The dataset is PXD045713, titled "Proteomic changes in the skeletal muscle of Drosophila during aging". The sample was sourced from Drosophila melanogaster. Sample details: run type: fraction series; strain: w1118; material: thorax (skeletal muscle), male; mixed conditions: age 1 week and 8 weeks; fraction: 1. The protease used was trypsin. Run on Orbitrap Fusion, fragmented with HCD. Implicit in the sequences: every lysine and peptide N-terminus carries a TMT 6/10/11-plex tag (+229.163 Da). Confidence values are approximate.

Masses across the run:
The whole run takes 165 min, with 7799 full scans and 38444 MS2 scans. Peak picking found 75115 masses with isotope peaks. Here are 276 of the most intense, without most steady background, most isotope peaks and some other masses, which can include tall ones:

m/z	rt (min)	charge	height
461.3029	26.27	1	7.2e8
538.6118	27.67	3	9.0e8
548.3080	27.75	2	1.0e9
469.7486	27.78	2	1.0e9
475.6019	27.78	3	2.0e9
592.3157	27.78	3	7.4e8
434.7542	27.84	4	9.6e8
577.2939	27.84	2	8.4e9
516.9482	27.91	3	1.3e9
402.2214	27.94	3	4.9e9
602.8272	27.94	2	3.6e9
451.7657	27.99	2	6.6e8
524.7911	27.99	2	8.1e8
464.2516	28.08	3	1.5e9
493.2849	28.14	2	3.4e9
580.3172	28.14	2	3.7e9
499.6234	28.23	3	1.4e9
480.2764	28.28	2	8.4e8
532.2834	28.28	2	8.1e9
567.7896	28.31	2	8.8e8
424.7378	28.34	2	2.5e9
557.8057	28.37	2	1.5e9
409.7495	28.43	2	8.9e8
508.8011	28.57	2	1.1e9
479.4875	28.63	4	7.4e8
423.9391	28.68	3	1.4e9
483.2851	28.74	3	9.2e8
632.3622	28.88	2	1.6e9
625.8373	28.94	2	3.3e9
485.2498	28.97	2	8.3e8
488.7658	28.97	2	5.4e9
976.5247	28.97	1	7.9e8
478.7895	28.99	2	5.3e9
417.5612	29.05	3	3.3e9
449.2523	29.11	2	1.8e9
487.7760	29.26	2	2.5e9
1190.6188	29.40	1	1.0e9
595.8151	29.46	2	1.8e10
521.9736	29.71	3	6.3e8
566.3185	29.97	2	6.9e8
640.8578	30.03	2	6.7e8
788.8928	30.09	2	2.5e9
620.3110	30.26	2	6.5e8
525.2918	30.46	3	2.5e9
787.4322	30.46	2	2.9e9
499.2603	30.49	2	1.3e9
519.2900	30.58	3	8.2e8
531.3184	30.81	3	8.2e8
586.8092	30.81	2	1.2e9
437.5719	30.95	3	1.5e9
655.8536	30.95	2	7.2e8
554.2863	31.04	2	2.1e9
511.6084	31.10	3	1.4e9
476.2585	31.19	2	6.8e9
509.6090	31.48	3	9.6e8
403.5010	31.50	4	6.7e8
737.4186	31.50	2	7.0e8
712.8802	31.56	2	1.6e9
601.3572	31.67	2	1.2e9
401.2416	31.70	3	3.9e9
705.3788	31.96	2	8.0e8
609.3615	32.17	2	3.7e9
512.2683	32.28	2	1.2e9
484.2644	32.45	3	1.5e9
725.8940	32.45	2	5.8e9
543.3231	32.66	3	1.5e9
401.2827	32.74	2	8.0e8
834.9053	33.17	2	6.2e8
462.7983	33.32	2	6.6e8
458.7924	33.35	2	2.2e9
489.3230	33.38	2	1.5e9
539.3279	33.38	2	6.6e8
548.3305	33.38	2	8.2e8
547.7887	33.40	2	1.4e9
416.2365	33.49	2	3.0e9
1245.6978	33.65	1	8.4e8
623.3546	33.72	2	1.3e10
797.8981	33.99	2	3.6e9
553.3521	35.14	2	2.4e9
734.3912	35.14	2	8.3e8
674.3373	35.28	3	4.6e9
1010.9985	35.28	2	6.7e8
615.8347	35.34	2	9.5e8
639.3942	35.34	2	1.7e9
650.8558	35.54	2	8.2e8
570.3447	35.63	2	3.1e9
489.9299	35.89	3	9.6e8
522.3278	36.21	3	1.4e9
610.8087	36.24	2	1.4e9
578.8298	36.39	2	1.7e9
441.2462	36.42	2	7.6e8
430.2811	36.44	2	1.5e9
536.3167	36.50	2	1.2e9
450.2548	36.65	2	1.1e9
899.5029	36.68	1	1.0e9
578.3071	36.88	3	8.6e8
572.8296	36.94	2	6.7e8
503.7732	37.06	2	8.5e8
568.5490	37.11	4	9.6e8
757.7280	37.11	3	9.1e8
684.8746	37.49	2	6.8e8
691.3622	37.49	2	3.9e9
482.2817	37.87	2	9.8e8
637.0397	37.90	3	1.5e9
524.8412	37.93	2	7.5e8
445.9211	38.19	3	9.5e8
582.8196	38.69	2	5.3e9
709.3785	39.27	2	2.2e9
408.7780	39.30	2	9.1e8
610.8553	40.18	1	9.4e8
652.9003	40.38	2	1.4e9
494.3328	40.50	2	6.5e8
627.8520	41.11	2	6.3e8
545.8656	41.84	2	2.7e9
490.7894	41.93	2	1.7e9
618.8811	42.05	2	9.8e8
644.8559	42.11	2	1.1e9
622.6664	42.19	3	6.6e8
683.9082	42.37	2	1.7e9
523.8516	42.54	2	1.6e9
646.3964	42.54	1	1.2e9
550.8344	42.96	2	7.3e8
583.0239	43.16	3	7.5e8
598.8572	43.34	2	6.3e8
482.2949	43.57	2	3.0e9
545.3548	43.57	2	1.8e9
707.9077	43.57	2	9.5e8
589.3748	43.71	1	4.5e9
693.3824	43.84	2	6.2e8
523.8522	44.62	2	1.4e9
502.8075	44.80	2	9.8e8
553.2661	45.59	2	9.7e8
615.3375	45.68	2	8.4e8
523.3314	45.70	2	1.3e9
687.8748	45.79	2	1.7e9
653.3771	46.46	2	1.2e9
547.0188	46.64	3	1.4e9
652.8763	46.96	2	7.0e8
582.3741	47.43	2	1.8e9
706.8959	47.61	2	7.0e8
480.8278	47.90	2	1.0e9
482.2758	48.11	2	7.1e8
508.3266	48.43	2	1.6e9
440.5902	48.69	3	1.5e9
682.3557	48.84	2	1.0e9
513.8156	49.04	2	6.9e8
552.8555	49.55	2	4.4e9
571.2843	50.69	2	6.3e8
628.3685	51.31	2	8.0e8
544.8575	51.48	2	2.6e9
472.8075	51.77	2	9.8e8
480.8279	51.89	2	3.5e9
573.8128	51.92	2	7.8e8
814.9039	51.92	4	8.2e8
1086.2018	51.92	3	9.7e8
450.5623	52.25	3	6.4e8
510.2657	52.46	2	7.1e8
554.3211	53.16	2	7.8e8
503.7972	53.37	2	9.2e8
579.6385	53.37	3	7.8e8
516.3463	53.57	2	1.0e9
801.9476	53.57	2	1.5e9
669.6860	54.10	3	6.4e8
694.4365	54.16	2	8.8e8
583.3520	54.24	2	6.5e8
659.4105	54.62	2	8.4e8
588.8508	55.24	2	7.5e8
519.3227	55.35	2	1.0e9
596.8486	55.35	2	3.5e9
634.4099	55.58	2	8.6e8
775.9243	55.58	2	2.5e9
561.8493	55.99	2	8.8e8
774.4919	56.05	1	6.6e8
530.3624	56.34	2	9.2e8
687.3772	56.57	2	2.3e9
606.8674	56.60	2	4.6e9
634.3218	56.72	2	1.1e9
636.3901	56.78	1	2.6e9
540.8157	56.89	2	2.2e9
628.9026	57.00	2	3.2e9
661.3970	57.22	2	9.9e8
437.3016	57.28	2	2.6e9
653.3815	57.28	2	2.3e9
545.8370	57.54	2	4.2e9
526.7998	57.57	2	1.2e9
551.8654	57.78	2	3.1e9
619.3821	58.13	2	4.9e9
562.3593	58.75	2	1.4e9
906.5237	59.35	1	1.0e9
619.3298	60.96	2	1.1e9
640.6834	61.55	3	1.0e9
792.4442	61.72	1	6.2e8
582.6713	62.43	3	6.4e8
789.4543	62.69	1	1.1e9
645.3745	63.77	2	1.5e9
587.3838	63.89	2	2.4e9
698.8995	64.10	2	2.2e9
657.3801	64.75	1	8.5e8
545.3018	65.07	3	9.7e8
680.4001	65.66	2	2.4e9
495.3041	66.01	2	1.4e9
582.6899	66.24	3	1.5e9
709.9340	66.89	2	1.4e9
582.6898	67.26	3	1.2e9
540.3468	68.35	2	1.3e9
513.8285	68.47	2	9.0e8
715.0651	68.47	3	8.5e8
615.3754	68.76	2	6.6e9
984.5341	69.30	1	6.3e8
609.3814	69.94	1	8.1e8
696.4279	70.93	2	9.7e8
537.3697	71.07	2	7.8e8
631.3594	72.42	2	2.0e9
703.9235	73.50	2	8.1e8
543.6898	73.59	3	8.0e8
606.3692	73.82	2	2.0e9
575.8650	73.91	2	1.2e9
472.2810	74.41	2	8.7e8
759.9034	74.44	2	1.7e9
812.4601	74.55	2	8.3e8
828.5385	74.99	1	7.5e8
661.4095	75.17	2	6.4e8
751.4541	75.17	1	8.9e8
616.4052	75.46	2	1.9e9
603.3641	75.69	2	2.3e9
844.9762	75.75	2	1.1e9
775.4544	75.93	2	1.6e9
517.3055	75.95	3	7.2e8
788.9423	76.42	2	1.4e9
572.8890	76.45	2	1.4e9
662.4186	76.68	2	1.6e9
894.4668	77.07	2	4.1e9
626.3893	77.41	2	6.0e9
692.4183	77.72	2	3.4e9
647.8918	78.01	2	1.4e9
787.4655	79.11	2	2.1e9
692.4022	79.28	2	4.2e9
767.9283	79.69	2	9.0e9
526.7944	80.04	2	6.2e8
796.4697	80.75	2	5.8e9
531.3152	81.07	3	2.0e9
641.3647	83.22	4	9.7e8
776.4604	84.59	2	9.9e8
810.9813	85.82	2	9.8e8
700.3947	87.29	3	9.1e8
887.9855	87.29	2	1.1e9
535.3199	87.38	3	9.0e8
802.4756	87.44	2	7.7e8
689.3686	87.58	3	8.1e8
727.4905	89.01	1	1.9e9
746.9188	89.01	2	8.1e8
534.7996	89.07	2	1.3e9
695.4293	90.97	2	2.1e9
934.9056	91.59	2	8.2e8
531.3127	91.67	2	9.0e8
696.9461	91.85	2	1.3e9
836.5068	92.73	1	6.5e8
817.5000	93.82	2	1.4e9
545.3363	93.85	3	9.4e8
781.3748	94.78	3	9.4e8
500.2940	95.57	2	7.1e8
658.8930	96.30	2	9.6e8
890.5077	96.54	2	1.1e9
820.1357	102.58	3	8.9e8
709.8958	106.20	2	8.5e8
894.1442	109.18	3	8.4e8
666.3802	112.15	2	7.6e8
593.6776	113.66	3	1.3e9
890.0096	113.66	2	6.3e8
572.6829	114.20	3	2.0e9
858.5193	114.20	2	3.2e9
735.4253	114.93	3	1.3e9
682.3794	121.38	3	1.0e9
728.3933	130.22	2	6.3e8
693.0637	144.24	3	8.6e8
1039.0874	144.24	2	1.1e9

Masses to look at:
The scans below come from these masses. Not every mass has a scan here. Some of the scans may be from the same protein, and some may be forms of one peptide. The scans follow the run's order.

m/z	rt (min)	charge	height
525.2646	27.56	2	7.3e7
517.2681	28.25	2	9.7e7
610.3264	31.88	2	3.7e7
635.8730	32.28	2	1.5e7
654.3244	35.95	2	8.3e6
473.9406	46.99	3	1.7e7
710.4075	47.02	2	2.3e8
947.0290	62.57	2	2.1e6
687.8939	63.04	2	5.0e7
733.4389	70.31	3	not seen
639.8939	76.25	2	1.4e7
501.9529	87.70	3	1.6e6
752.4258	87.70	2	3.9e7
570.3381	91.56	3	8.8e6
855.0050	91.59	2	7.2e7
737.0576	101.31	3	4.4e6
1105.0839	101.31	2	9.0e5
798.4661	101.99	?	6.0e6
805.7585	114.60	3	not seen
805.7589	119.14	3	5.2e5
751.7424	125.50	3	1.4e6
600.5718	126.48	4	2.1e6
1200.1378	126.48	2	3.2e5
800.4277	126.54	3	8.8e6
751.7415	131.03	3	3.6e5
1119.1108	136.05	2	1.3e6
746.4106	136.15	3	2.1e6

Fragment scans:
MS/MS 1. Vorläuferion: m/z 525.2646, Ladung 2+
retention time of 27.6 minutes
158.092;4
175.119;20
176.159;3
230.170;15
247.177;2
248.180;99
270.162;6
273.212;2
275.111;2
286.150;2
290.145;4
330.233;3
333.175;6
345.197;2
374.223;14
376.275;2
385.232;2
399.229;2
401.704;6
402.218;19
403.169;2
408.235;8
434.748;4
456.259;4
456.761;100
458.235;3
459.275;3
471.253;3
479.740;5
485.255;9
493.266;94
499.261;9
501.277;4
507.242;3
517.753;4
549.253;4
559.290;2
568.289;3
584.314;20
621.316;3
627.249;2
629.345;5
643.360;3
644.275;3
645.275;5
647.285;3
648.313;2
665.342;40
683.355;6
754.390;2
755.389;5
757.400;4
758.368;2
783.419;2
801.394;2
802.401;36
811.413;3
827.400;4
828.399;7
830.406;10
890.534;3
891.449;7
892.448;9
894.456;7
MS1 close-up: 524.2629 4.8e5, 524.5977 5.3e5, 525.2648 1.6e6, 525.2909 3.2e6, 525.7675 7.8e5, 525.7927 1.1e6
Possible sequences:
* GDM[Oxidation]PTQR (0.90)
Source protein: IP12282p (CG13657, Q9VBT4)
Assignments: {"y1-NH3": 158.092, "y1": 175.119, "whole tag": 230.170, "y2-NH3": 286.150, "a2": 374.223, "b2": 402.218, "b3-CH4SO": 485.255, "precursor-CH4SO^2": 493.266, "y4": 501.277, "b3": 549.253, "y5-CH4SO": 584.314, "y5": 648.313, "b5-CH4SO": 683.355, "b6-CH4SO": 811.413}

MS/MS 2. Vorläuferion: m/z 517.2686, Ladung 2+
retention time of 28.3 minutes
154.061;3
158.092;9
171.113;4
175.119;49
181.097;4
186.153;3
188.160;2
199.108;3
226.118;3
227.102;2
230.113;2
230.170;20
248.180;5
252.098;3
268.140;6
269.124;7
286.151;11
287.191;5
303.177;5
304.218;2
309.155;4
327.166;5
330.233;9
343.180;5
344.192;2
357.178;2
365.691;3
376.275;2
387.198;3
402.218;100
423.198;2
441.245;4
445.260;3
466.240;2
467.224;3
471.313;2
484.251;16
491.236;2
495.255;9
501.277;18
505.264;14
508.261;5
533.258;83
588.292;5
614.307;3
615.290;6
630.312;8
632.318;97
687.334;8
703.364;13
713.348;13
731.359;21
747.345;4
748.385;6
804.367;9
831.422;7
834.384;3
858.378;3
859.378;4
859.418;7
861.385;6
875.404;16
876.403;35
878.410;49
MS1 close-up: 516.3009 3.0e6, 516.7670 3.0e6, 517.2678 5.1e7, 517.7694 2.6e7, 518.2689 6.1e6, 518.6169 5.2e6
Against scan 1, this peptide measures about 15.99 Da lighter. Shared peaks include scan 1's b2, y1 and y4. Shifted by that mass: scan 1's b3 to 533.258, y5 to 632.318.
Possible sequences:
* GDMPTQR (0.99)
Source protein: IP12282p (CG13657, Q9VBT4)
Assignments: {"y1-NH3": 158.092, "internal PT-CO": 171.113, "y1": 175.119, "internal PT-H2O": 181.097, "internal PT": 199.108, "internal TQ": 230.113, "whole tag": 230.170, "y2-NH3": 286.151, "b1": 287.191, "y2": 303.177, "internal PTQ-H2O": 309.155, "internal PTQ": 327.166, "y3-NH3": 387.198, "b2": 402.218, "y4-NH3": 484.251, "y4": 501.277, "a3": 505.264, "precursor-H2O^2": 508.261, "b3": 533.258, "y5-H2O": 614.307, "y5-NH3": 615.290, "b4": 630.312, "y5": 632.318, "a5": 703.364, "b5-H2O": 713.348, "b5": 731.359, "y6": 747.345, "a6": 831.422, "b6": 859.418}

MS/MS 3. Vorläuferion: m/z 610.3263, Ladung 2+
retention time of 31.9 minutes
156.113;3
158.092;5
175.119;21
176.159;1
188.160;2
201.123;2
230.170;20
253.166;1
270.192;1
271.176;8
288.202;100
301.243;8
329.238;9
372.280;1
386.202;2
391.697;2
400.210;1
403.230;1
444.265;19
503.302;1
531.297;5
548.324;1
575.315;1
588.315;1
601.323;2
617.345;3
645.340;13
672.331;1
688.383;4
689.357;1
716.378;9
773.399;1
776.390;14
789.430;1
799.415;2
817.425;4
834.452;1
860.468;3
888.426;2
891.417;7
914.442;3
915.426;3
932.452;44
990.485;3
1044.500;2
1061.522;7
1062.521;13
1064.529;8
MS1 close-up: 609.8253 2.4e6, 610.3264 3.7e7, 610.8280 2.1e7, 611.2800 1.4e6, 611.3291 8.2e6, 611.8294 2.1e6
Possible sequences:
* VDSNATDLR (0.99)
Source protein: GH16847p (Tbc1d8-9, Q9VP46)
Assignments: {"y1-NH3": 158.092, "y1": 175.119, "whole tag": 230.170, "y2-H2O": 270.192, "y2-NH3": 271.176, "y2": 288.202, "a1": 301.243, "b1": 329.238, "y3-NH3": 386.202, "y3": 403.230, "b2": 444.265, "a3": 503.302, "b3": 531.297, "y5": 575.315, "precursor-H2O^2": 601.323, "a4": 617.345, "b4": 645.340, "y6-NH3": 672.331, "a5": 688.383, "y6": 689.357, "b5": 716.378, "y7": 776.390, "a6": 789.430, "b6-H2O": 799.415, "b6": 817.425, "y8": 891.417, "b7-H2O": 914.442, "b7-NH3": 915.426, "b7": 932.452}

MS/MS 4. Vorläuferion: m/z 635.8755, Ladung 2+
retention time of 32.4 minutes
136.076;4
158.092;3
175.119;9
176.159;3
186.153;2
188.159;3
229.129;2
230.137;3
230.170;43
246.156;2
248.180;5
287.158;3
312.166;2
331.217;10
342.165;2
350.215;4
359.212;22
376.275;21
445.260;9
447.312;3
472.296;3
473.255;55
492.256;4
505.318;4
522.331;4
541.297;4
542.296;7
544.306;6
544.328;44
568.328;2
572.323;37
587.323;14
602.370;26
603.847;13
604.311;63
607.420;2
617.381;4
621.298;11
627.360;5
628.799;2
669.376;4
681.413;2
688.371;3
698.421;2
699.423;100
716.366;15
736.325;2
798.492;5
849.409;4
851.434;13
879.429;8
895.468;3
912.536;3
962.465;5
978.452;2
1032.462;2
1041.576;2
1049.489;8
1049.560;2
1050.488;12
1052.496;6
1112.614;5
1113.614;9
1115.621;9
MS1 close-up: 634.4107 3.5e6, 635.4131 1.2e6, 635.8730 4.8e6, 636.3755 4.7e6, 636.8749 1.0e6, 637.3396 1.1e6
Possible sequences:
* ENVPPEK (0.99)
Source protein: Uncharacterized protein, isoform M (CG8154, M9PF57)
Assignments: {"whole tag": 230.170, "a1": 331.217, "y4^2": 350.215, "b1": 359.212, "y1": 376.275, "a2": 445.260, "b2": 473.255, "y2": 505.318, "a3": 544.328, "b3": 572.323, "y3": 602.370, "precursor-NH3^2": 627.360, "b4": 669.376, "y4-H2O": 681.413, "y4": 699.423, "y5": 798.492, "b6": 895.468, "y6": 912.536}

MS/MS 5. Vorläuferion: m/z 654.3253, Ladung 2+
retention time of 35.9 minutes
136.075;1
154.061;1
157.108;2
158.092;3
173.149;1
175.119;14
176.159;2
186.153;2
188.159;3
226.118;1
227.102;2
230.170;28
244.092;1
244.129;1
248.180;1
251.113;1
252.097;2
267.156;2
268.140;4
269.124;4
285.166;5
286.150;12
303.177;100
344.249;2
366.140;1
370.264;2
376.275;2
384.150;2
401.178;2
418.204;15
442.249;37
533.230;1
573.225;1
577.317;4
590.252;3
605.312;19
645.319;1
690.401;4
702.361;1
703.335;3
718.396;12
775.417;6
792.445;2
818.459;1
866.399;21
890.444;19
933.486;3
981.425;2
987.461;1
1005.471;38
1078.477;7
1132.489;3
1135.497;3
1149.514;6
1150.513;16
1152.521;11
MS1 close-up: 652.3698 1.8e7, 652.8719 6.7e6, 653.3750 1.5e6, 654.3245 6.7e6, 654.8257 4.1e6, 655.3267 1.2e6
Possible sequences:
* PDYLGDDQR (0.99)
Source protein: 26S proteasome regulatory subunit 7 (Rpt1, Q7KMQ0)
Assignments: {"immonium Y": 136.075, "y1-H2O": 157.108, "y1-NH3": 158.092, "y1": 175.119, "whole tag": 230.170, "internal DQ": 244.092, "y2-H2O": 285.166, "y2-NH3": 286.150, "y2": 303.177, "y3-NH3": 401.178, "y3": 418.204, "b2": 442.249, "y4": 533.230, "y5-NH3": 573.225, "a3": 577.317, "y5": 590.252, "b3": 605.312, "precursor-H2O^2": 645.319, "a4": 690.401, "y6": 703.335, "b4": 718.396, "b5": 775.417, "y7": 866.399, "b6": 890.444, "y8": 981.425, "b7-H2O": 987.461, "b7": 1005.471}

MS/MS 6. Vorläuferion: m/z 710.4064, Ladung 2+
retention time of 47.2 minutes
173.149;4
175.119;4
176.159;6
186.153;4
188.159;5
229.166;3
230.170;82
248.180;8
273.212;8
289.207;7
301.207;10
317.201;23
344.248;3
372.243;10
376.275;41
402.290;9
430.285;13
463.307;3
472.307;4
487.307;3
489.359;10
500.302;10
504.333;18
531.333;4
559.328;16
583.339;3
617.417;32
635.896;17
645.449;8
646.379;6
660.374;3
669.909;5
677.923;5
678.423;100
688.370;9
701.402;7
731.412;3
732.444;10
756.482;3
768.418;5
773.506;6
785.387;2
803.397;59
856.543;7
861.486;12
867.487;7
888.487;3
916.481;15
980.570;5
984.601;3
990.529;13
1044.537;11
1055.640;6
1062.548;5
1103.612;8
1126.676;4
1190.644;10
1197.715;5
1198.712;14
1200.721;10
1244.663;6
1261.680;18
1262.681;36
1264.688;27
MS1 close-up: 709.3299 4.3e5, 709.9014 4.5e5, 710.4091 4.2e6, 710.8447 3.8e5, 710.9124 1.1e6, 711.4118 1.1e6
Possible sequences:
* SIEEDIQK (0.99)
Source protein: 26S proteasome regulatory subunit 7 (Rpt1, Q7KMQ0)
Assignments: {"whole tag": 230.170, "a1": 289.207, "b1": 317.201, "y1": 376.275, "a2": 402.290, "b2": 430.285, "y2-NH3": 487.307, "y2": 504.333, "a3": 531.333, "b3": 559.328, "y3": 617.417, "a4": 660.374, "b4": 688.370, "precursor-H2O^2": 701.402, "y4": 732.444, "b5-H2O": 785.387, "b5": 803.397, "y5": 861.486, "a6": 888.487, "b6": 916.481, "y6": 990.529, "b7": 1044.537, "y7": 1103.612}

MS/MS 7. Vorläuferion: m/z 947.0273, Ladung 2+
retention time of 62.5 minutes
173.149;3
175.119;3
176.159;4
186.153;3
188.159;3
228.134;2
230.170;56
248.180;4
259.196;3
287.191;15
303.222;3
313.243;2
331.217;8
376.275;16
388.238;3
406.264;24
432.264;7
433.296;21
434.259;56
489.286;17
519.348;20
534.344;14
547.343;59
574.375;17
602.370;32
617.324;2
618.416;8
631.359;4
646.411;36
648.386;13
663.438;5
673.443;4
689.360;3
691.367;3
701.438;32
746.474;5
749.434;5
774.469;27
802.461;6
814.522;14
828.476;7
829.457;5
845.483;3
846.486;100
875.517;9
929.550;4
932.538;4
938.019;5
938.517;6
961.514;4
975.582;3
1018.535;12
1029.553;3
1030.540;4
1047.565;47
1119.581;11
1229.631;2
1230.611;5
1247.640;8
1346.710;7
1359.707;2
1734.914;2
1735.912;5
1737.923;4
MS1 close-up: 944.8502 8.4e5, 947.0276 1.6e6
Possible sequences:
* GFIVQTGDPTNTGK (0.99)
Source protein: Peptidyl-prolyl cis-trans isomerase (CG11777-RA, B6IDS9)
Assignments: {"internal VQ": 228.134, "whole tag": 230.170, "a1": 259.196, "b1": 287.191, "y1": 376.275, "a2": 406.264, "y2": 433.296, "b2": 434.259, "a3": 519.348, "y3": 534.344, "b3": 547.343, "a4": 618.416, "y4-NH3": 631.359, "b4": 646.411, "y4": 648.386, "a5": 746.474, "y5": 749.434, "b5": 774.469, "y6-H2O": 828.476, "y6-NH3": 829.457, "y6": 846.486, "b6": 875.517, "b7": 932.538, "precursor-H2O^2": 938.019, "precursor-NH3^2": 938.517, "y7": 961.514, "y8": 1018.535, "b8-H2O": 1029.553, "b8-NH3": 1030.540, "b8": 1047.565, "y9": 1119.581, "y10-H2O": 1229.631, "y10-NH3": 1230.611, "y10": 1247.640, "y11": 1346.710, "b11": 1359.707}

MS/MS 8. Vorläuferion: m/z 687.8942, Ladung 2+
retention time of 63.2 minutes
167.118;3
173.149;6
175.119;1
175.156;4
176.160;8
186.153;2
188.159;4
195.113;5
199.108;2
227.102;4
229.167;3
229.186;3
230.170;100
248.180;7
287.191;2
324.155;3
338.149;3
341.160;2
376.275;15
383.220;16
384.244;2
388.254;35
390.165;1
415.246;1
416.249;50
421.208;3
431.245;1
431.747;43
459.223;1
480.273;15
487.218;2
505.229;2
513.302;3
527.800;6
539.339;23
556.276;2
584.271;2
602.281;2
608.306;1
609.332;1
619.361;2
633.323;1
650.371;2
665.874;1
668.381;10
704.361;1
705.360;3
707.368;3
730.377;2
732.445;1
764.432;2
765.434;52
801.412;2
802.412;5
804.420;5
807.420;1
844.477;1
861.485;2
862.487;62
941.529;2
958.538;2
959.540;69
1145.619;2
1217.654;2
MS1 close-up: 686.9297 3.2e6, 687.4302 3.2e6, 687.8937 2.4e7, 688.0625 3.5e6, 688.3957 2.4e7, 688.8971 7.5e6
Possible sequences:
* WPPPEYK (0.99)
Source protein: Uncharacterized protein, isoform M (CG8154, M9PF57)
Assignments: {"internal PP-CO": 167.118, "internal PP": 195.113, "internal PE-CO": 199.108, "internal PE": 227.102, "whole tag": 230.170, "internal PPE": 324.155, "y1": 376.275, "y4^2": 383.220, "a1": 388.254, "internal PEY": 390.165, "b1": 416.249, "internal PPPE": 421.208, "y5^2": 431.747, "y6^2": 480.273, "internal PPEY": 487.218, "b2": 513.302, "y2": 539.339, "internal PPPEY": 584.271, "y3-H2O": 650.371, "y3": 668.381, "y4": 765.434, "y5-H2O": 844.477, "y5": 862.487, "y6-H2O": 941.529, "y6": 959.540}

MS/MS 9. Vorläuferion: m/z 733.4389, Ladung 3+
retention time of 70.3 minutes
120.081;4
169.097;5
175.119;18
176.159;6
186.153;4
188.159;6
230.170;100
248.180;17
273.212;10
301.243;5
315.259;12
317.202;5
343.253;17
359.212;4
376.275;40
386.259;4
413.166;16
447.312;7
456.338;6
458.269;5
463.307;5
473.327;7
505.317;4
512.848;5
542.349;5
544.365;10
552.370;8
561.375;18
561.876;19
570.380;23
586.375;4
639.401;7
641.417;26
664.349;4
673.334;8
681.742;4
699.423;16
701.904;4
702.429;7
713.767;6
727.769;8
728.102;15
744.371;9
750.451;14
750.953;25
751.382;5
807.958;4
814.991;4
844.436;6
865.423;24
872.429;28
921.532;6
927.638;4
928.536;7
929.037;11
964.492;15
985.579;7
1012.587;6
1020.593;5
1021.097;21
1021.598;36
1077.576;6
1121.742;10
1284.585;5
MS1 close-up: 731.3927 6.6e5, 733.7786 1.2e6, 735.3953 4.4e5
Possible sequences:
* ETFGSNVIPPKPPK (0.99)
Source protein: Calcium-transporting ATPase (PMCA, Q59DP9)
Assignments: {"immonium F": 120.081, "whole tag": 230.170, "b1": 359.212, "y1": 376.275, "y2": 473.327, "y5^2": 512.848, "y3-H2O": 552.370, "y6^2": 561.375, "y6^2 iso1": 561.876, "y3": 570.380, "b4": 664.349, "precursor-NH3^3": 727.769, "precursor-NH3^3 iso1": 728.102, "b5": 751.382, "b6": 865.423, "y4": 927.638, "b7": 964.492, "b8": 1077.576, "y6": 1121.742}

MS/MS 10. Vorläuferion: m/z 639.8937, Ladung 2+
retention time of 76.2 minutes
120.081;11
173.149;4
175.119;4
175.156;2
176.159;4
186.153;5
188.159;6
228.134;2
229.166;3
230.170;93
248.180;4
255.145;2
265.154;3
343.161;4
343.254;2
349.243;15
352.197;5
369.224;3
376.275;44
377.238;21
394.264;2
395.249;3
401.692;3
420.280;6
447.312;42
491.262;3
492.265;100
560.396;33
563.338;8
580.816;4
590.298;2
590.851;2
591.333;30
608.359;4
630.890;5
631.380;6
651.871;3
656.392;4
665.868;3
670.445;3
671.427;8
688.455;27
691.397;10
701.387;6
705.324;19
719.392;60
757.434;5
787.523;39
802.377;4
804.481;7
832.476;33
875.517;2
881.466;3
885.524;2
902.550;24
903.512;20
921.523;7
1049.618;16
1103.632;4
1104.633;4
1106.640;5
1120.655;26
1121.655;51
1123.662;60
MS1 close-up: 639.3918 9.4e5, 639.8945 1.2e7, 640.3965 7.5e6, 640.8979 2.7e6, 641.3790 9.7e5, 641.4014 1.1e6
Possible sequences:
* FDVQLAK (0.99)
Source protein: GM09012p (Dmel\CG1764, Q9VYF0)
Assignments: {"immonium F": 120.081, "internal VQ": 228.134, "whole tag": 230.170, "internal DVQ": 343.161, "a1": 349.243, "y1": 376.275, "b1": 377.238, "y5^2": 394.264, "y2": 447.312, "b2": 492.265, "y3": 560.396, "a3": 563.338, "b3": 591.333, "precursor-H2O^2": 630.890, "precursor-NH3^2": 631.380, "y4-H2O": 670.445, "y4-NH3": 671.427, "y4": 688.455, "a4": 691.397, "b4-H2O": 701.387, "b4": 719.392, "y5": 787.523, "a5": 804.481, "b5": 832.476, "a6": 875.517, "y6-NH3": 885.524, "y6": 902.550, "b6": 903.512}

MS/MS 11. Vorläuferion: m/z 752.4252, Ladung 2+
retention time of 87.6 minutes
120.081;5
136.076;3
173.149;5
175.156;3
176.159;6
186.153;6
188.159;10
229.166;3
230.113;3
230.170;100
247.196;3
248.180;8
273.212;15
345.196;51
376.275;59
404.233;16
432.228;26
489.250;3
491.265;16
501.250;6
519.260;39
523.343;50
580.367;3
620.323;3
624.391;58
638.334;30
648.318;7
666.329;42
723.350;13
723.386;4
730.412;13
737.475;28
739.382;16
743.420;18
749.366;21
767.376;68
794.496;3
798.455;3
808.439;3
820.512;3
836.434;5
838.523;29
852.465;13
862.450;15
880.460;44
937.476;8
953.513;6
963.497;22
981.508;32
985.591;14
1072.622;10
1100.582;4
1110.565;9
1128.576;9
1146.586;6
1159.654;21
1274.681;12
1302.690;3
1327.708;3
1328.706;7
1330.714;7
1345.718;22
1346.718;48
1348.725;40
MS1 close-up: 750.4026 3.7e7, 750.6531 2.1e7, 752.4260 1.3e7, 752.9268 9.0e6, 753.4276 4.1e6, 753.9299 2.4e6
Possible sequences:
* DSSFTLTFK (0.99)
Source protein: Signal recognition particle 14 kDa protein (Srp14-RB, C7LAA2)
Assignments: {"immonium F": 120.081, "whole tag": 230.170, "b1": 345.196, "y1": 376.275, "a2": 404.233, "b2": 432.228, "a3": 491.265, "b3-H2O": 501.250, "b3": 519.260, "y2": 523.343, "y3": 624.391, "a4": 638.334, "b4-H2O": 648.318, "b4": 666.329, "y4": 737.475, "a5": 739.382, "precursor-H2O^2": 743.420, "b5-H2O": 749.366, "b5": 767.376, "y5-H2O": 820.512, "y5": 838.523, "a6": 852.465, "b6-H2O": 862.450, "b6": 880.460, "a7": 953.513, "b7-H2O": 963.497, "b7": 981.508, "y6": 985.591, "y7": 1072.622, "a8": 1100.582, "b8-H2O": 1110.565, "b8": 1128.576, "y8": 1159.654}

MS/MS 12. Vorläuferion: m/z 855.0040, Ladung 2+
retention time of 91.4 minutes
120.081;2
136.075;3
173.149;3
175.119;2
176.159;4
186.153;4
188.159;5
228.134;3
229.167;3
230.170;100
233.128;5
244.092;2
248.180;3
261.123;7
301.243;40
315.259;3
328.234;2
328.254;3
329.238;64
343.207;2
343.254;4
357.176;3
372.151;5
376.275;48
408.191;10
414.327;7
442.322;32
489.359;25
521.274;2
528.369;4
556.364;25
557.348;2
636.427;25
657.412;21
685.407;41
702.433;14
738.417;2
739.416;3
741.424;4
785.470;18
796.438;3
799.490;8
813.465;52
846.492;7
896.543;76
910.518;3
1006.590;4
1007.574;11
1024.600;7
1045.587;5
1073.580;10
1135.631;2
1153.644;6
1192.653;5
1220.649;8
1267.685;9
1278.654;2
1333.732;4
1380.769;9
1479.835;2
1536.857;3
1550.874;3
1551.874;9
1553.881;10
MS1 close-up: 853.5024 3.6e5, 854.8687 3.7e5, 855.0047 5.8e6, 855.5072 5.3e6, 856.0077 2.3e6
Possible sequences:
* VINEQPYFLK (0.99)
Source protein: IP12282p (CG13657, Q9VBT4)
Assignments: {"immonium F": 120.081, "immonium Y": 136.075, "internal IN": 228.134, "whole tag": 230.170, "internal PY-CO": 233.128, "internal NE": 244.092, "internal PY": 261.123, "a1": 301.243, "b1": 329.238, "internal INE": 357.176, "internal NEQ": 372.151, "y1": 376.275, "internal PYF": 408.191, "a2": 414.327, "b2": 442.322, "y2": 489.359, "internal PYFL": 521.274, "a3": 528.369, "b3": 556.364, "y3": 636.427, "a4": 657.412, "b4": 685.407, "a5": 785.470, "b5-NH3": 796.438, "y4": 799.490, "b5": 813.465, "precursor-NH3^2": 846.492, "y5": 896.543, "b6": 910.518, "y6-NH3": 1007.574, "y6": 1024.600, "a7": 1045.587, "b7": 1073.580, "y7-H2O": 1135.631, "y7": 1153.644, "a8": 1192.653, "b8": 1220.649, "y8": 1267.685, "b9": 1333.732, "y9": 1380.769}

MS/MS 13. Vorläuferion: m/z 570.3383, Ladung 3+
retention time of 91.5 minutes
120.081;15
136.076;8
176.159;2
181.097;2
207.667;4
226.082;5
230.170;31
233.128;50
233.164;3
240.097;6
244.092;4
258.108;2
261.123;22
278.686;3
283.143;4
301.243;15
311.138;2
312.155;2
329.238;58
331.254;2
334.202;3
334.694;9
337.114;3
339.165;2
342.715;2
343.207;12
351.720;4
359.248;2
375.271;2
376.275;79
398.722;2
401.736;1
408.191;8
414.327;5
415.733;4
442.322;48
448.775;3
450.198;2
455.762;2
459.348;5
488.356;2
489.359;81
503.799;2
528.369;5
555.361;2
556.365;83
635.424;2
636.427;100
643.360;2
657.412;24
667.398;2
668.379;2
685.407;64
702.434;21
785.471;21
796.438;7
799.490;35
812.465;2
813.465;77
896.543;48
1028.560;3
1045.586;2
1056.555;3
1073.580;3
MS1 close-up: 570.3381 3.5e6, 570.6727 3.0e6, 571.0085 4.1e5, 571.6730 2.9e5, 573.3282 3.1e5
The same neutral mass as scan 12, in a different charge state and at about the same time. Recurring here: that scan's b4, b5, b7, y1, y2, y3, y4 and y5.
Possible sequences:
* VINEQPYFLK (0.99)
Source protein: IP12282p (CG13657, Q9VBT4)
Assignments: {"immonium F": 120.081, "immonium Y": 136.076, "internal NE-H2O": 226.082, "whole tag": 230.170, "internal PY-CO": 233.128, "internal EQ-H2O": 240.097, "internal NE": 244.092, "internal EQ": 258.108, "internal PY": 261.123, "internal YF-CO": 283.143, "a1": 301.243, "internal YF": 311.138, "b1": 329.238, "y1-NH3": 359.248, "y1": 376.275, "internal PYF": 408.191, "a2": 414.327, "b2": 442.322, "y5^2": 448.775, "y2": 489.359, "a3": 528.369, "b3": 556.365, "y3": 636.427, "a4": 657.412, "b4-H2O": 667.398, "b4-NH3": 668.379, "b4": 685.407, "a5": 785.471, "b5-NH3": 796.438, "y4": 799.490, "b5": 813.465, "y5": 896.543, "a7": 1045.586, "b7-NH3": 1056.555, "b7": 1073.580}

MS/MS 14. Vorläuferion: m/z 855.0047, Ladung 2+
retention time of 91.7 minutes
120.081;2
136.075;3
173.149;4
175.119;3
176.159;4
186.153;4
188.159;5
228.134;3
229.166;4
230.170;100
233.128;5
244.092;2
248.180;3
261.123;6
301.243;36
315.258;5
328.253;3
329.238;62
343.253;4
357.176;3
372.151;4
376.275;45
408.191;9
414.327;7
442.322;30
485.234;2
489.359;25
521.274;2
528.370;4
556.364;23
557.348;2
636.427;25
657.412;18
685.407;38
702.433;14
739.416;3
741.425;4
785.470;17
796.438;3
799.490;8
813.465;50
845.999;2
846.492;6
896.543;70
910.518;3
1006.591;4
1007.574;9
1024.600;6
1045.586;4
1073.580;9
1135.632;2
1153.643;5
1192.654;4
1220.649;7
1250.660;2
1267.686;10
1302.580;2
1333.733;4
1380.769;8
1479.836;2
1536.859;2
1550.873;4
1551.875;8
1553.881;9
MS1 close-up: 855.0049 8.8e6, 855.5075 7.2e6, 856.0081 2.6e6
The same precursor as scan 12 and at about the same time. Recurring here: that scan's y2, y3, y4, y5, y6, y7, y8 and y9.
Possible sequences:
* VINEQPYFLK (0.99)
Source protein: IP12282p (CG13657, Q9VBT4)
Assignments: {"immonium F": 120.081, "immonium Y": 136.075, "internal IN": 228.134, "whole tag": 230.170, "internal PY-CO": 233.128, "internal NE": 244.092, "internal PY": 261.123, "a1": 301.243, "b1": 329.238, "internal INE": 357.176, "internal NEQ": 372.151, "y1": 376.275, "internal PYF": 408.191, "a2": 414.327, "b2": 442.322, "internal INEQ": 485.234, "y2": 489.359, "internal PYFL": 521.274, "a3": 528.370, "b3": 556.364, "y3": 636.427, "a4": 657.412, "b4": 685.407, "a5": 785.470, "b5-NH3": 796.438, "y4": 799.490, "b5": 813.465, "precursor-H2O^2": 845.999, "precursor-NH3^2": 846.492, "y5": 896.543, "b6": 910.518, "y6-NH3": 1007.574, "y6": 1024.600, "a7": 1045.586, "b7": 1073.580, "y7-H2O": 1135.632, "y7": 1153.643, "a8": 1192.654, "b8": 1220.649, "y8-NH3": 1250.660, "y8": 1267.686, "b9": 1333.733, "y9": 1380.769}

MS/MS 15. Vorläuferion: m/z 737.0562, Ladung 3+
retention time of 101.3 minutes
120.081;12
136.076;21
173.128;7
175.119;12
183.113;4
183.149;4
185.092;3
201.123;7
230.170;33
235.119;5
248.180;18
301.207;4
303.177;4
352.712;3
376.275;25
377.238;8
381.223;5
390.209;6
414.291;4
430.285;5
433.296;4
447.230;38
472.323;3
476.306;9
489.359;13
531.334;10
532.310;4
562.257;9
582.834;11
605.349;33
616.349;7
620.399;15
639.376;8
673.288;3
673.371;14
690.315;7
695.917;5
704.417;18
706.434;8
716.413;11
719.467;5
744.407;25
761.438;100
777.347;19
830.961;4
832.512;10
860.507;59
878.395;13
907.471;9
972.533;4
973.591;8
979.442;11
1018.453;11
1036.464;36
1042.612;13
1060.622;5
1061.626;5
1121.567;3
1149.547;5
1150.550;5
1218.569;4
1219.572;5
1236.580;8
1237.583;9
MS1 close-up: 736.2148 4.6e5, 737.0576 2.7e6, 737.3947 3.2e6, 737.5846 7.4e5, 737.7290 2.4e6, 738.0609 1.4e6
Possible sequences:
* FVEVGVISLGTTSQDGSQR (0.99)
Source protein: Relative of woc, isoform C (row, A0A0B4KER0)
Assignments: {"immonium F": 120.081, "internal IS-CO": 173.128, "y1": 175.119, "internal IS-H2O": 183.113, "internal IS": 201.123, "whole tag": 230.170, "y2": 303.177, "b1": 377.238, "y3": 390.209, "y4": 447.230, "b2": 476.306, "y5": 562.257, "b3": 605.349, "y6-NH3": 673.288, "y6": 690.315, "b4": 704.417, "b5": 761.438, "y7": 777.347, "a6": 832.512, "b6": 860.507, "y8": 878.395, "b7": 973.591, "y9": 979.442, "y10-H2O": 1018.453, "y10": 1036.464, "b8-H2O": 1042.612, "b8": 1060.622, "b8 iso1": 1061.626, "y11": 1149.547, "y11 iso1": 1150.550, "y12-H2O": 1218.569, "y12-H2O iso1": 1219.572, "y12": 1236.580, "y12 iso1": 1237.583}

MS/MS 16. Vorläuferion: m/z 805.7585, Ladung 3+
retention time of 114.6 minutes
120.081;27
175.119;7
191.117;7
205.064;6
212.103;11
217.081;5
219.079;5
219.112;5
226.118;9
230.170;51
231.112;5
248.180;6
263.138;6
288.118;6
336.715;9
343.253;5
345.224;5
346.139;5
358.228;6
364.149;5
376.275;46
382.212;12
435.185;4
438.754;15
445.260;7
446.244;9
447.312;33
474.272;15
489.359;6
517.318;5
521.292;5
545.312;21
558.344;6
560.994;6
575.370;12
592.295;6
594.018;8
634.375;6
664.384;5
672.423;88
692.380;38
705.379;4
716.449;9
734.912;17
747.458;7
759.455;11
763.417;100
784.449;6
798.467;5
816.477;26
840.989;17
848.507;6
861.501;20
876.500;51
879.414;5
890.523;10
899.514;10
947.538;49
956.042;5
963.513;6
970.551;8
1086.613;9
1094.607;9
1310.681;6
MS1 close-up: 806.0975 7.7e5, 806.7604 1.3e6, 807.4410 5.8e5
Possible sequences:
* ESVFAIAFTDAAM[Oxidation]GSPQAK (0.99)
Source protein: FAM172 family protein homolog CG10038 (CG10038, Q95RN0)
Assignments: {"immonium F": 120.081, "internal FA-CO": 191.117, "internal M[Oxidation]G": 205.064, "internal TD": 217.081, "internal AM[Oxidation]": 219.079, "internal FA": 219.112, "internal PQ": 226.118, "whole tag": 230.170, "internal TDA": 288.118, "y4^2": 336.715, "internal FTD-H2O": 346.139, "internal FTD": 364.149, "y1": 376.275, "internal AFTD": 435.185, "b2": 446.244, "y2": 447.312, "a3": 517.318, "b3": 545.312, "y3-NH3": 558.344, "y3": 575.370, "a4": 664.384, "y4": 672.423, "b4": 692.380, "y5": 759.455, "b5": 763.417, "y6-H2O": 798.467, "y6": 816.477, "a6": 848.507, "b6": 876.500, "y7-CH4SO": 899.514, "b7": 947.538, "y7": 963.513, "y8-CH4SO": 970.551, "b8": 1094.607, "b10": 1310.681}

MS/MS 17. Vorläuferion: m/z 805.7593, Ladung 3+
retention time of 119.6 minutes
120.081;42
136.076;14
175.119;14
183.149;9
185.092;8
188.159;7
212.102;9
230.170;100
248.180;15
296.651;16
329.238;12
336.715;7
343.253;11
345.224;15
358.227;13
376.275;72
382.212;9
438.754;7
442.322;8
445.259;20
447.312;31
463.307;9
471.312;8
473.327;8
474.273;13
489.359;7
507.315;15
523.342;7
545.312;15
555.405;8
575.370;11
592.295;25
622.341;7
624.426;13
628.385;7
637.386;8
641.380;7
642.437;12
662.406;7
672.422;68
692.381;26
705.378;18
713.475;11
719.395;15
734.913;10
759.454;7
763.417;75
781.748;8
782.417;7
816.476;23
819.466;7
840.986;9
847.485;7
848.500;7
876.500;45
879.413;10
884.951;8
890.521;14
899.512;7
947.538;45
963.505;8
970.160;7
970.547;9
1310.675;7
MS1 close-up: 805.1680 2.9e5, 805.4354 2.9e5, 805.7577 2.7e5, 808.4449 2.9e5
Same precursor as scan 16, but 5 min later. The peaks in common include scan 16's y1, y2, y3, y4, y4^2, y5, y6 and y7.
Possible sequences:
* ESVFAIAFTDAAM[Oxidation]GSPQAK (0.99)
Source protein: FAM172 family protein homolog CG10038 (CG10038, Q95RN0)
Assignments: {"immonium F": 120.081, "internal SP": 185.092, "whole tag": 230.170, "y4^2": 336.715, "y1": 376.275, "y2": 447.312, "b3": 545.312, "y3": 575.370, "y4": 672.422, "b4": 692.381, "y5": 759.454, "b5": 763.417, "y6": 816.476, "a6": 848.500, "b6": 876.500, "y7-CH4SO": 899.512, "b7": 947.538, "y7": 963.505, "y8-CH4SO": 970.547, "b10": 1310.675}

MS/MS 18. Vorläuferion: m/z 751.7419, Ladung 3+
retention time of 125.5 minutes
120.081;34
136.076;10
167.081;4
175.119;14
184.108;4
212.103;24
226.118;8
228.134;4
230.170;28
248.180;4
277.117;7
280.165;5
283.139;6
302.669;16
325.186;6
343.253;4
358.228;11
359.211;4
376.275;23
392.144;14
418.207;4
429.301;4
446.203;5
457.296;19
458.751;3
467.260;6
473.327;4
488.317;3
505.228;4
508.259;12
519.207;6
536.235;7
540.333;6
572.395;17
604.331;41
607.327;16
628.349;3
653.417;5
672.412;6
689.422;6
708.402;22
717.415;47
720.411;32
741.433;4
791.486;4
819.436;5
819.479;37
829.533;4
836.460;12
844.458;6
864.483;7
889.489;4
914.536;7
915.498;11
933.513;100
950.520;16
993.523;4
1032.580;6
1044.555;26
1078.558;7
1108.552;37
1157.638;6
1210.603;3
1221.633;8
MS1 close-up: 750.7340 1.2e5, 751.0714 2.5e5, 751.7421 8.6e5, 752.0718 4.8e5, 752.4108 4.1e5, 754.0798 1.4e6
Possible sequences:
* QVM[Oxidation]IFEDLVPQGYTVIR (0.99)
Source protein: IP12282p (CG13657, Q9VBT4)
Assignments: {"immonium F": 120.081, "immonium Y": 136.076, "y1": 175.119, "internal PQ": 226.118, "whole tag": 230.170, "internal FE": 277.117, "internal PQG": 283.139, "internal VPQ": 325.186, "b1": 358.228, "internal FED": 392.144, "a2": 429.301, "internal PQGY": 446.203, "b2": 457.296, "y8-NH3^2": 458.751, "y8^2": 467.260, "y4": 488.317, "internal IFED": 505.228, "b3-CH4SO": 540.333, "b3": 604.331, "b4-CH4SO": 653.417, "a4": 689.422, "y6": 708.402, "b4": 717.415, "y7-NH3": 819.436, "y7": 836.460, "b5": 864.483, "y8-H2O": 915.498, "y8": 933.513, "b6": 993.523, "y9": 1032.580, "b7-CH4SO": 1044.555, "b7": 1108.552, "b8-CH4SO": 1157.638, "b8": 1221.633}

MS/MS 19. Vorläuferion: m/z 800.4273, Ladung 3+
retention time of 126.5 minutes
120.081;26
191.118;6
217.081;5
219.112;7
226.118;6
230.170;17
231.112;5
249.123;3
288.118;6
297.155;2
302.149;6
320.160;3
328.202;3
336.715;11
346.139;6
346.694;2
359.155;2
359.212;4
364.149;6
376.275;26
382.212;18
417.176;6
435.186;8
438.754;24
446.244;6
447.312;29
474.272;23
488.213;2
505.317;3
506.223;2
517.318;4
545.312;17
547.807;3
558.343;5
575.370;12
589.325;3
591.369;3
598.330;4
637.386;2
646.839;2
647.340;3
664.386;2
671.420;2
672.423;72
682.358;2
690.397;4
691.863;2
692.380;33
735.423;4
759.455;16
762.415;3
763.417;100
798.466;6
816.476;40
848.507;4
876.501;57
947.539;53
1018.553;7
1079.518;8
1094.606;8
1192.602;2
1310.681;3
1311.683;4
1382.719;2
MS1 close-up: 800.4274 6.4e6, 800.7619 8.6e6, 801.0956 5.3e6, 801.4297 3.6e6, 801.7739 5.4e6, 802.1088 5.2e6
Relative to scan 16, this peptide measures about 15.99 Da lighter. Recurring here: scan 16's b10, y1, y2, y3, y4, y4^2, y5 and y6.
Possible sequences:
* ESVFAIAFTDAAMGSPQAK (0.99)
Source protein: FAM172 family protein homolog CG10038 (CG10038, Q95RN0)
Assignments: {"immonium F": 120.081, "internal FA-CO": 191.118, "internal TD": 217.081, "internal FA": 219.112, "internal PQ": 226.118, "whole tag": 230.170, "internal FT-H2O": 231.112, "internal FT": 249.123, "internal TDA": 288.118, "internal PQA": 297.155, "internal AFT-H2O": 302.149, "internal AFT": 320.160, "y4-NH3^2": 328.202, "y4^2": 336.715, "internal FTD-H2O": 346.139, "internal TDAA": 359.155, "b1": 359.212, "internal FTD": 364.149, "y1": 376.275, "internal AFTD": 435.186, "b2": 446.244, "y2": 447.312, "a3": 517.318, "b3": 545.312, "y3-NH3": 558.343, "y3": 575.370, "a4": 664.386, "y4": 672.423, "b4": 692.380, "a5": 735.423, "y5": 759.455, "b5": 763.417, "y6-H2O": 798.466, "y6": 816.476, "a6": 848.507, "b6": 876.501, "b7": 947.539, "y8": 1018.553, "b8": 1094.606, "b10": 1310.681, "b10 iso1": 1311.683}

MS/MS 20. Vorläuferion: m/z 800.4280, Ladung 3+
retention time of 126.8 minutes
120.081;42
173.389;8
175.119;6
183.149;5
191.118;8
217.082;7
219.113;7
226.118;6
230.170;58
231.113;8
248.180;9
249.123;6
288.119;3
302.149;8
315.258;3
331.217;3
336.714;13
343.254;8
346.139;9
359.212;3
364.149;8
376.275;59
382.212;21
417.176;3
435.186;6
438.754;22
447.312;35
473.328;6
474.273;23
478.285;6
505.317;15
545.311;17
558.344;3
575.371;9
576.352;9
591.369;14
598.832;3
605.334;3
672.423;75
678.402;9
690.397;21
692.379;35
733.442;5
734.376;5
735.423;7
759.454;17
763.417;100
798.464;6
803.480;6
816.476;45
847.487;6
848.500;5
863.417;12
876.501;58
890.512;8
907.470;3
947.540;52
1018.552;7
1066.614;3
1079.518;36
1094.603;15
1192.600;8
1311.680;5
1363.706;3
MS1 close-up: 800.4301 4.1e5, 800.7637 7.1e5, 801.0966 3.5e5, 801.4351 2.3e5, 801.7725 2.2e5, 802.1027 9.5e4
Same precursor as scan 19 and at about the same time. The peaks in common include scan 19's y1, y2, y3, y4, y4^2, y5, y6 and y8.
Possible sequences:
* ESVFAIAFTDAAMGSPQAK (0.99)
Source protein: FAM172 family protein homolog CG10038 (CG10038, Q95RN0)
Assignments: {"immonium F": 120.081, "internal FA-CO": 191.118, "internal TD": 217.082, "internal FA": 219.113, "internal PQ": 226.118, "whole tag": 230.170, "internal FT-H2O": 231.113, "internal FT": 249.123, "internal TDA": 288.119, "a1": 331.217, "y4^2": 336.714, "internal FTD-H2O": 346.139, "b1": 359.212, "internal FTD": 364.149, "y1": 376.275, "internal AFTD": 435.186, "y2": 447.312, "b3": 545.311, "y3-NH3": 558.344, "y3": 575.371, "y4": 672.423, "b4": 692.379, "a5": 735.423, "y5": 759.454, "b5": 763.417, "y6-H2O": 798.464, "y6": 816.476, "a6": 848.500, "b6": 876.501, "b7": 947.540, "y8": 1018.552, "a8": 1066.614, "b8": 1094.603, "b11-H2O": 1363.706}

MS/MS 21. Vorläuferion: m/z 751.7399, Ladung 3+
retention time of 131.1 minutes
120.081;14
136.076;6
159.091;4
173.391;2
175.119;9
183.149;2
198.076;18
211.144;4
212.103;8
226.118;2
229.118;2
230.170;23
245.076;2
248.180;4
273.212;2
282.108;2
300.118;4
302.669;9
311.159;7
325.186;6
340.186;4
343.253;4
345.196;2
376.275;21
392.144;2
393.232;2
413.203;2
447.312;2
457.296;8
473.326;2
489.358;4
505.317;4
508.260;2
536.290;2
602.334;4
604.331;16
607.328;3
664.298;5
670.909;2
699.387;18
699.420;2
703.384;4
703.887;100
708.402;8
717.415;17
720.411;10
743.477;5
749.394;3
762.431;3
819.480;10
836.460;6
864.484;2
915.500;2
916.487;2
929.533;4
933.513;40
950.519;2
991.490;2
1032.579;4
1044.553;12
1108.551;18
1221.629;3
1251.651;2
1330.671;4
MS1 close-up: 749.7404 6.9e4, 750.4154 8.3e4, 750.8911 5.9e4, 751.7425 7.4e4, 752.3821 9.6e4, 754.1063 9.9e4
The same precursor as scan 18, but 6 min later. Shared peaks include scan 18's b5, b7, b8, y1, y6, y7, y8 and y9.
Possible sequences:
* QVM[Oxidation]IFEDLVPQGYTVIR (0.99)
Source protein: IP12282p (CG13657, Q9VBT4)
Assignments: {"immonium F": 120.081, "immonium Y": 136.076, "y1": 175.119, "whole tag": 230.170, "internal VPQ": 325.186, "internal FED": 392.144, "b2": 457.296, "b3": 604.331, "y6": 708.402, "b4": 717.415, "y7": 836.460, "b5": 864.484, "y8-H2O": 915.500, "y8-NH3": 916.487, "b6-CH4SO": 929.533, "y8": 933.513, "y9": 1032.579, "b7-CH4SO": 1044.553, "b7": 1108.551, "b8": 1221.629}

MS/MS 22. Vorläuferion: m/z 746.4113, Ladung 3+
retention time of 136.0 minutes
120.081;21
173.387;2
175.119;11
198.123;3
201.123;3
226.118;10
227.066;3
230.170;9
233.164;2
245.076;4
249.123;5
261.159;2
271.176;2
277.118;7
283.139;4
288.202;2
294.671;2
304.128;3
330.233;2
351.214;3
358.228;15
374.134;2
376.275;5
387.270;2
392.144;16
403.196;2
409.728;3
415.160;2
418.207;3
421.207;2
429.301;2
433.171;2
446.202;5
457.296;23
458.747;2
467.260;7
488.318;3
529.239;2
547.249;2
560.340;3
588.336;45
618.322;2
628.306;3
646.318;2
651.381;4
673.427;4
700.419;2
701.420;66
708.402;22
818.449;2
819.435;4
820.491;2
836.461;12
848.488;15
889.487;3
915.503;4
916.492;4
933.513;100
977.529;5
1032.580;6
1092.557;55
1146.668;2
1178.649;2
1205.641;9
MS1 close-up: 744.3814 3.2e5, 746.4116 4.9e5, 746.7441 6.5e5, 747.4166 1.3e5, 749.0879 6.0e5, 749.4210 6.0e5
Compared with scan 21, this peptide measures about 15.99 Da lighter. Recurring here: scan 21's b2, y1, y6, y7, y8 and y9. Moved by the same mass: that scan's b3 to 588.336, b4 to 701.420, b5 to 848.488, b7 to 1092.557, b8 to 1205.641.
Possible sequences:
* QVMIFEDLVPQGYTVIR (0.99)
Source protein: IP12282p (CG13657, Q9VBT4)
Assignments: {"immonium F": 120.081, "y1": 175.119, "internal PQ-CO": 198.123, "internal TV": 201.123, "internal PQ": 226.118, "internal ED-H2O": 227.066, "whole tag": 230.170, "internal IF-CO": 233.164, "internal ED": 245.076, "internal FE-CO": 249.123, "internal IF": 261.159, "y2-NH3": 271.176, "internal FE": 277.118, "internal PQG": 283.139, "y2": 288.202, "a1": 330.233, "b1": 358.228, "internal FED-H2O": 374.134, "y3": 387.270, "internal FED": 392.144, "y7-H2O^2": 409.728, "internal GYTV": 421.207, "a2": 429.301, "internal PQGY": 446.202, "b2": 457.296, "y8-NH3^2": 458.747, "y8^2": 467.260, "y4": 488.318, "internal PQGYT": 547.249, "a3": 560.340, "b3": 588.336, "internal PQGYTV": 646.318, "y5": 651.381, "a4": 673.427, "b4": 701.420, "y6": 708.402, "y7-H2O": 818.449, "y7-NH3": 819.435, "a5": 820.491, "y7": 836.461, "b5": 848.488, "y8-H2O": 915.503, "y8-NH3": 916.492, "y8": 933.513, "b6": 977.529, "y9": 1032.580, "b7": 1092.557, "b8": 1205.641}

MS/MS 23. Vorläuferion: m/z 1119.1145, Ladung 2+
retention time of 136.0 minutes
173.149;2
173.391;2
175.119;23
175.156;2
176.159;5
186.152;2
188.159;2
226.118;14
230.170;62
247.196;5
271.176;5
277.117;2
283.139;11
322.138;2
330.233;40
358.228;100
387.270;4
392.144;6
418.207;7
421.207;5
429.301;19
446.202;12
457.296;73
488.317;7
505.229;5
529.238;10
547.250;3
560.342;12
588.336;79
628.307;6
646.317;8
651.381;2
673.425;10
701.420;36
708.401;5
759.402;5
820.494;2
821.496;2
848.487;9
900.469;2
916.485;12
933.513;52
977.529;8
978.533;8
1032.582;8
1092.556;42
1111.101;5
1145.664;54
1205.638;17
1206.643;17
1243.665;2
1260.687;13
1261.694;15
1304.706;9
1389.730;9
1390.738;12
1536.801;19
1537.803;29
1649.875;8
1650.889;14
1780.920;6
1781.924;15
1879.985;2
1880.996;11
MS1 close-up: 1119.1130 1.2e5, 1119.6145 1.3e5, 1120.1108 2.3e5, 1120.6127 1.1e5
The same neutral mass as scan 22, in a different charge state and at about the same time. The peaks in common include scan 22's b8, y1, y3, y4, y5, y6, y8 and y9.
Possible sequences:
* QVMIFEDLVPQGYTVIR (0.99)
Source protein: IP12282p (CG13657, Q9VBT4)
Assignments: {"y1": 175.119, "internal PQ": 226.118, "whole tag": 230.170, "y2-NH3": 271.176, "internal FE": 277.117, "internal PQG": 283.139, "internal GYT": 322.138, "a1": 330.233, "b1": 358.228, "y3": 387.270, "internal FED": 392.144, "internal GYTV": 421.207, "a2": 429.301, "internal PQGY": 446.202, "b2": 457.296, "y4": 488.317, "internal IFED": 505.229, "internal PQGYT": 547.250, "a3": 560.342, "b3": 588.336, "internal PQGYTV": 646.317, "y5": 651.381, "a4": 673.425, "b4": 701.420, "y6": 708.401, "a5": 820.494, "b5": 848.487, "y8-NH3": 916.485, "y8": 933.513, "b6": 977.529, "b6 iso1": 978.533, "y9": 1032.582, "b7": 1092.556, "y10": 1145.664, "b8": 1205.638, "b8 iso1": 1206.643, "y11-NH3": 1243.665, "y11": 1260.687, "y11 iso1": 1261.694, "b9": 1304.706, "y12": 1389.730, "y12 iso1": 1390.738, "y13": 1536.801, "y13 iso1": 1537.803, "y14": 1649.875, "y14 iso1": 1650.889, "y15": 1780.920, "y16": 1879.985}

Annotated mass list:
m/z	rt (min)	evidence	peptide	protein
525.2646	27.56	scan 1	GDM[Oxidation]PTQR	IP12282p (Q9VBT4)
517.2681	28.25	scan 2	GDMPTQR	IP12282p (Q9VBT4)
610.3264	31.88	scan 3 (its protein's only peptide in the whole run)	VDSNATDLR	Tbc1d8-9 (rests on one peptide)
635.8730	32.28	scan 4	ENVPPEK	Uncharacterized protein, isoform M (M9PF57)
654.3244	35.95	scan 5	PDYLGDDQR	Rpt1
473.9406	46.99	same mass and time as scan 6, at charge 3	SIEEDIQK	Rpt1
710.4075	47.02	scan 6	SIEEDIQK	Rpt1
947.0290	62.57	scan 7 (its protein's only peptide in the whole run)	GFIVQTGDPTNTGK	Peptidyl-prolyl cis-trans isomerase (B6IDS9) (rests on one peptide)
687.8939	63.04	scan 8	WPPPEYK	Uncharacterized protein, isoform M (M9PF57)
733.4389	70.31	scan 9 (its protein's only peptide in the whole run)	ETFGSNVIPPKPPK	PMCA (rests on one peptide)
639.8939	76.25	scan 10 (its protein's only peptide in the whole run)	FDVQLAK	GM09012p (Q9VYF0) (rests on one peptide)
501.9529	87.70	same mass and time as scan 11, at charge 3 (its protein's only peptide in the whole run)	DSSFTLTFK	Srp14-RB (rests on one peptide)
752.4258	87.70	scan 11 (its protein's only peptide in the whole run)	DSSFTLTFK	Srp14-RB (rests on one peptide)
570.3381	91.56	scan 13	VINEQPYFLK	IP12282p (Q9VBT4)
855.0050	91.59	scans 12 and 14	VINEQPYFLK	IP12282p (Q9VBT4)
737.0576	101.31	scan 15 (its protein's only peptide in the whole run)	FVEVGVISLGTTSQDGSQR	row (rests on one peptide)
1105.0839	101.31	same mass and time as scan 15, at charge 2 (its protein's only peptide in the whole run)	FVEVGVISLGTTSQDGSQR	row (rests on one peptide)
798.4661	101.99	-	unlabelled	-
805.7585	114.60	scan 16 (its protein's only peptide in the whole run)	ESVFAIAFTDAAM[Oxidation]GSPQAK	CG10038 (rests on one peptide)
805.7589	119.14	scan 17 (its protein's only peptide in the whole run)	ESVFAIAFTDAAM[Oxidation]GSPQAK	CG10038 (rests on one peptide)
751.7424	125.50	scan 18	QVM[Oxidation]IFEDLVPQGYTVIR	IP12282p (Q9VBT4)
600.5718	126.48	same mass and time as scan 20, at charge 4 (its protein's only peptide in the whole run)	ESVFAIAFTDAAMGSPQAK	CG10038 (rests on one peptide)
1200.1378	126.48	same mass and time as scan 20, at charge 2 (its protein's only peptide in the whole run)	ESVFAIAFTDAAMGSPQAK	CG10038 (rests on one peptide)
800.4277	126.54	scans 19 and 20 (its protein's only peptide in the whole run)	ESVFAIAFTDAAMGSPQAK	CG10038 (rests on one peptide)
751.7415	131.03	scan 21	QVM[Oxidation]IFEDLVPQGYTVIR	IP12282p (Q9VBT4)
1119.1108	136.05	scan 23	QVMIFEDLVPQGYTVIR	IP12282p (Q9VBT4)
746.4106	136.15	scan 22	QVMIFEDLVPQGYTVIR	IP12282p (Q9VBT4)

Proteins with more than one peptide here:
- Scans 1, 2, 12, 13, 14, 18, 21, 22 and 23: 3 peptides of IP12282p (CG13657, Q9VBT4). These scans cover residues 138-154, 180-189 and 341-347 of its 420 residues.
- Scans 4 and 8: 2 peptides of Uncharacterized protein, isoform M (CG8154, M9PF57). These scans cover residues 909-915 and 1324-1330 of its 1385 residues.
- Scans 5 and 6: 2 peptides of 26S proteasome regulatory subunit 7 (Rpt1, Q7KMQ0). These scans cover residues 2-10 and 47-54 of its 433 residues.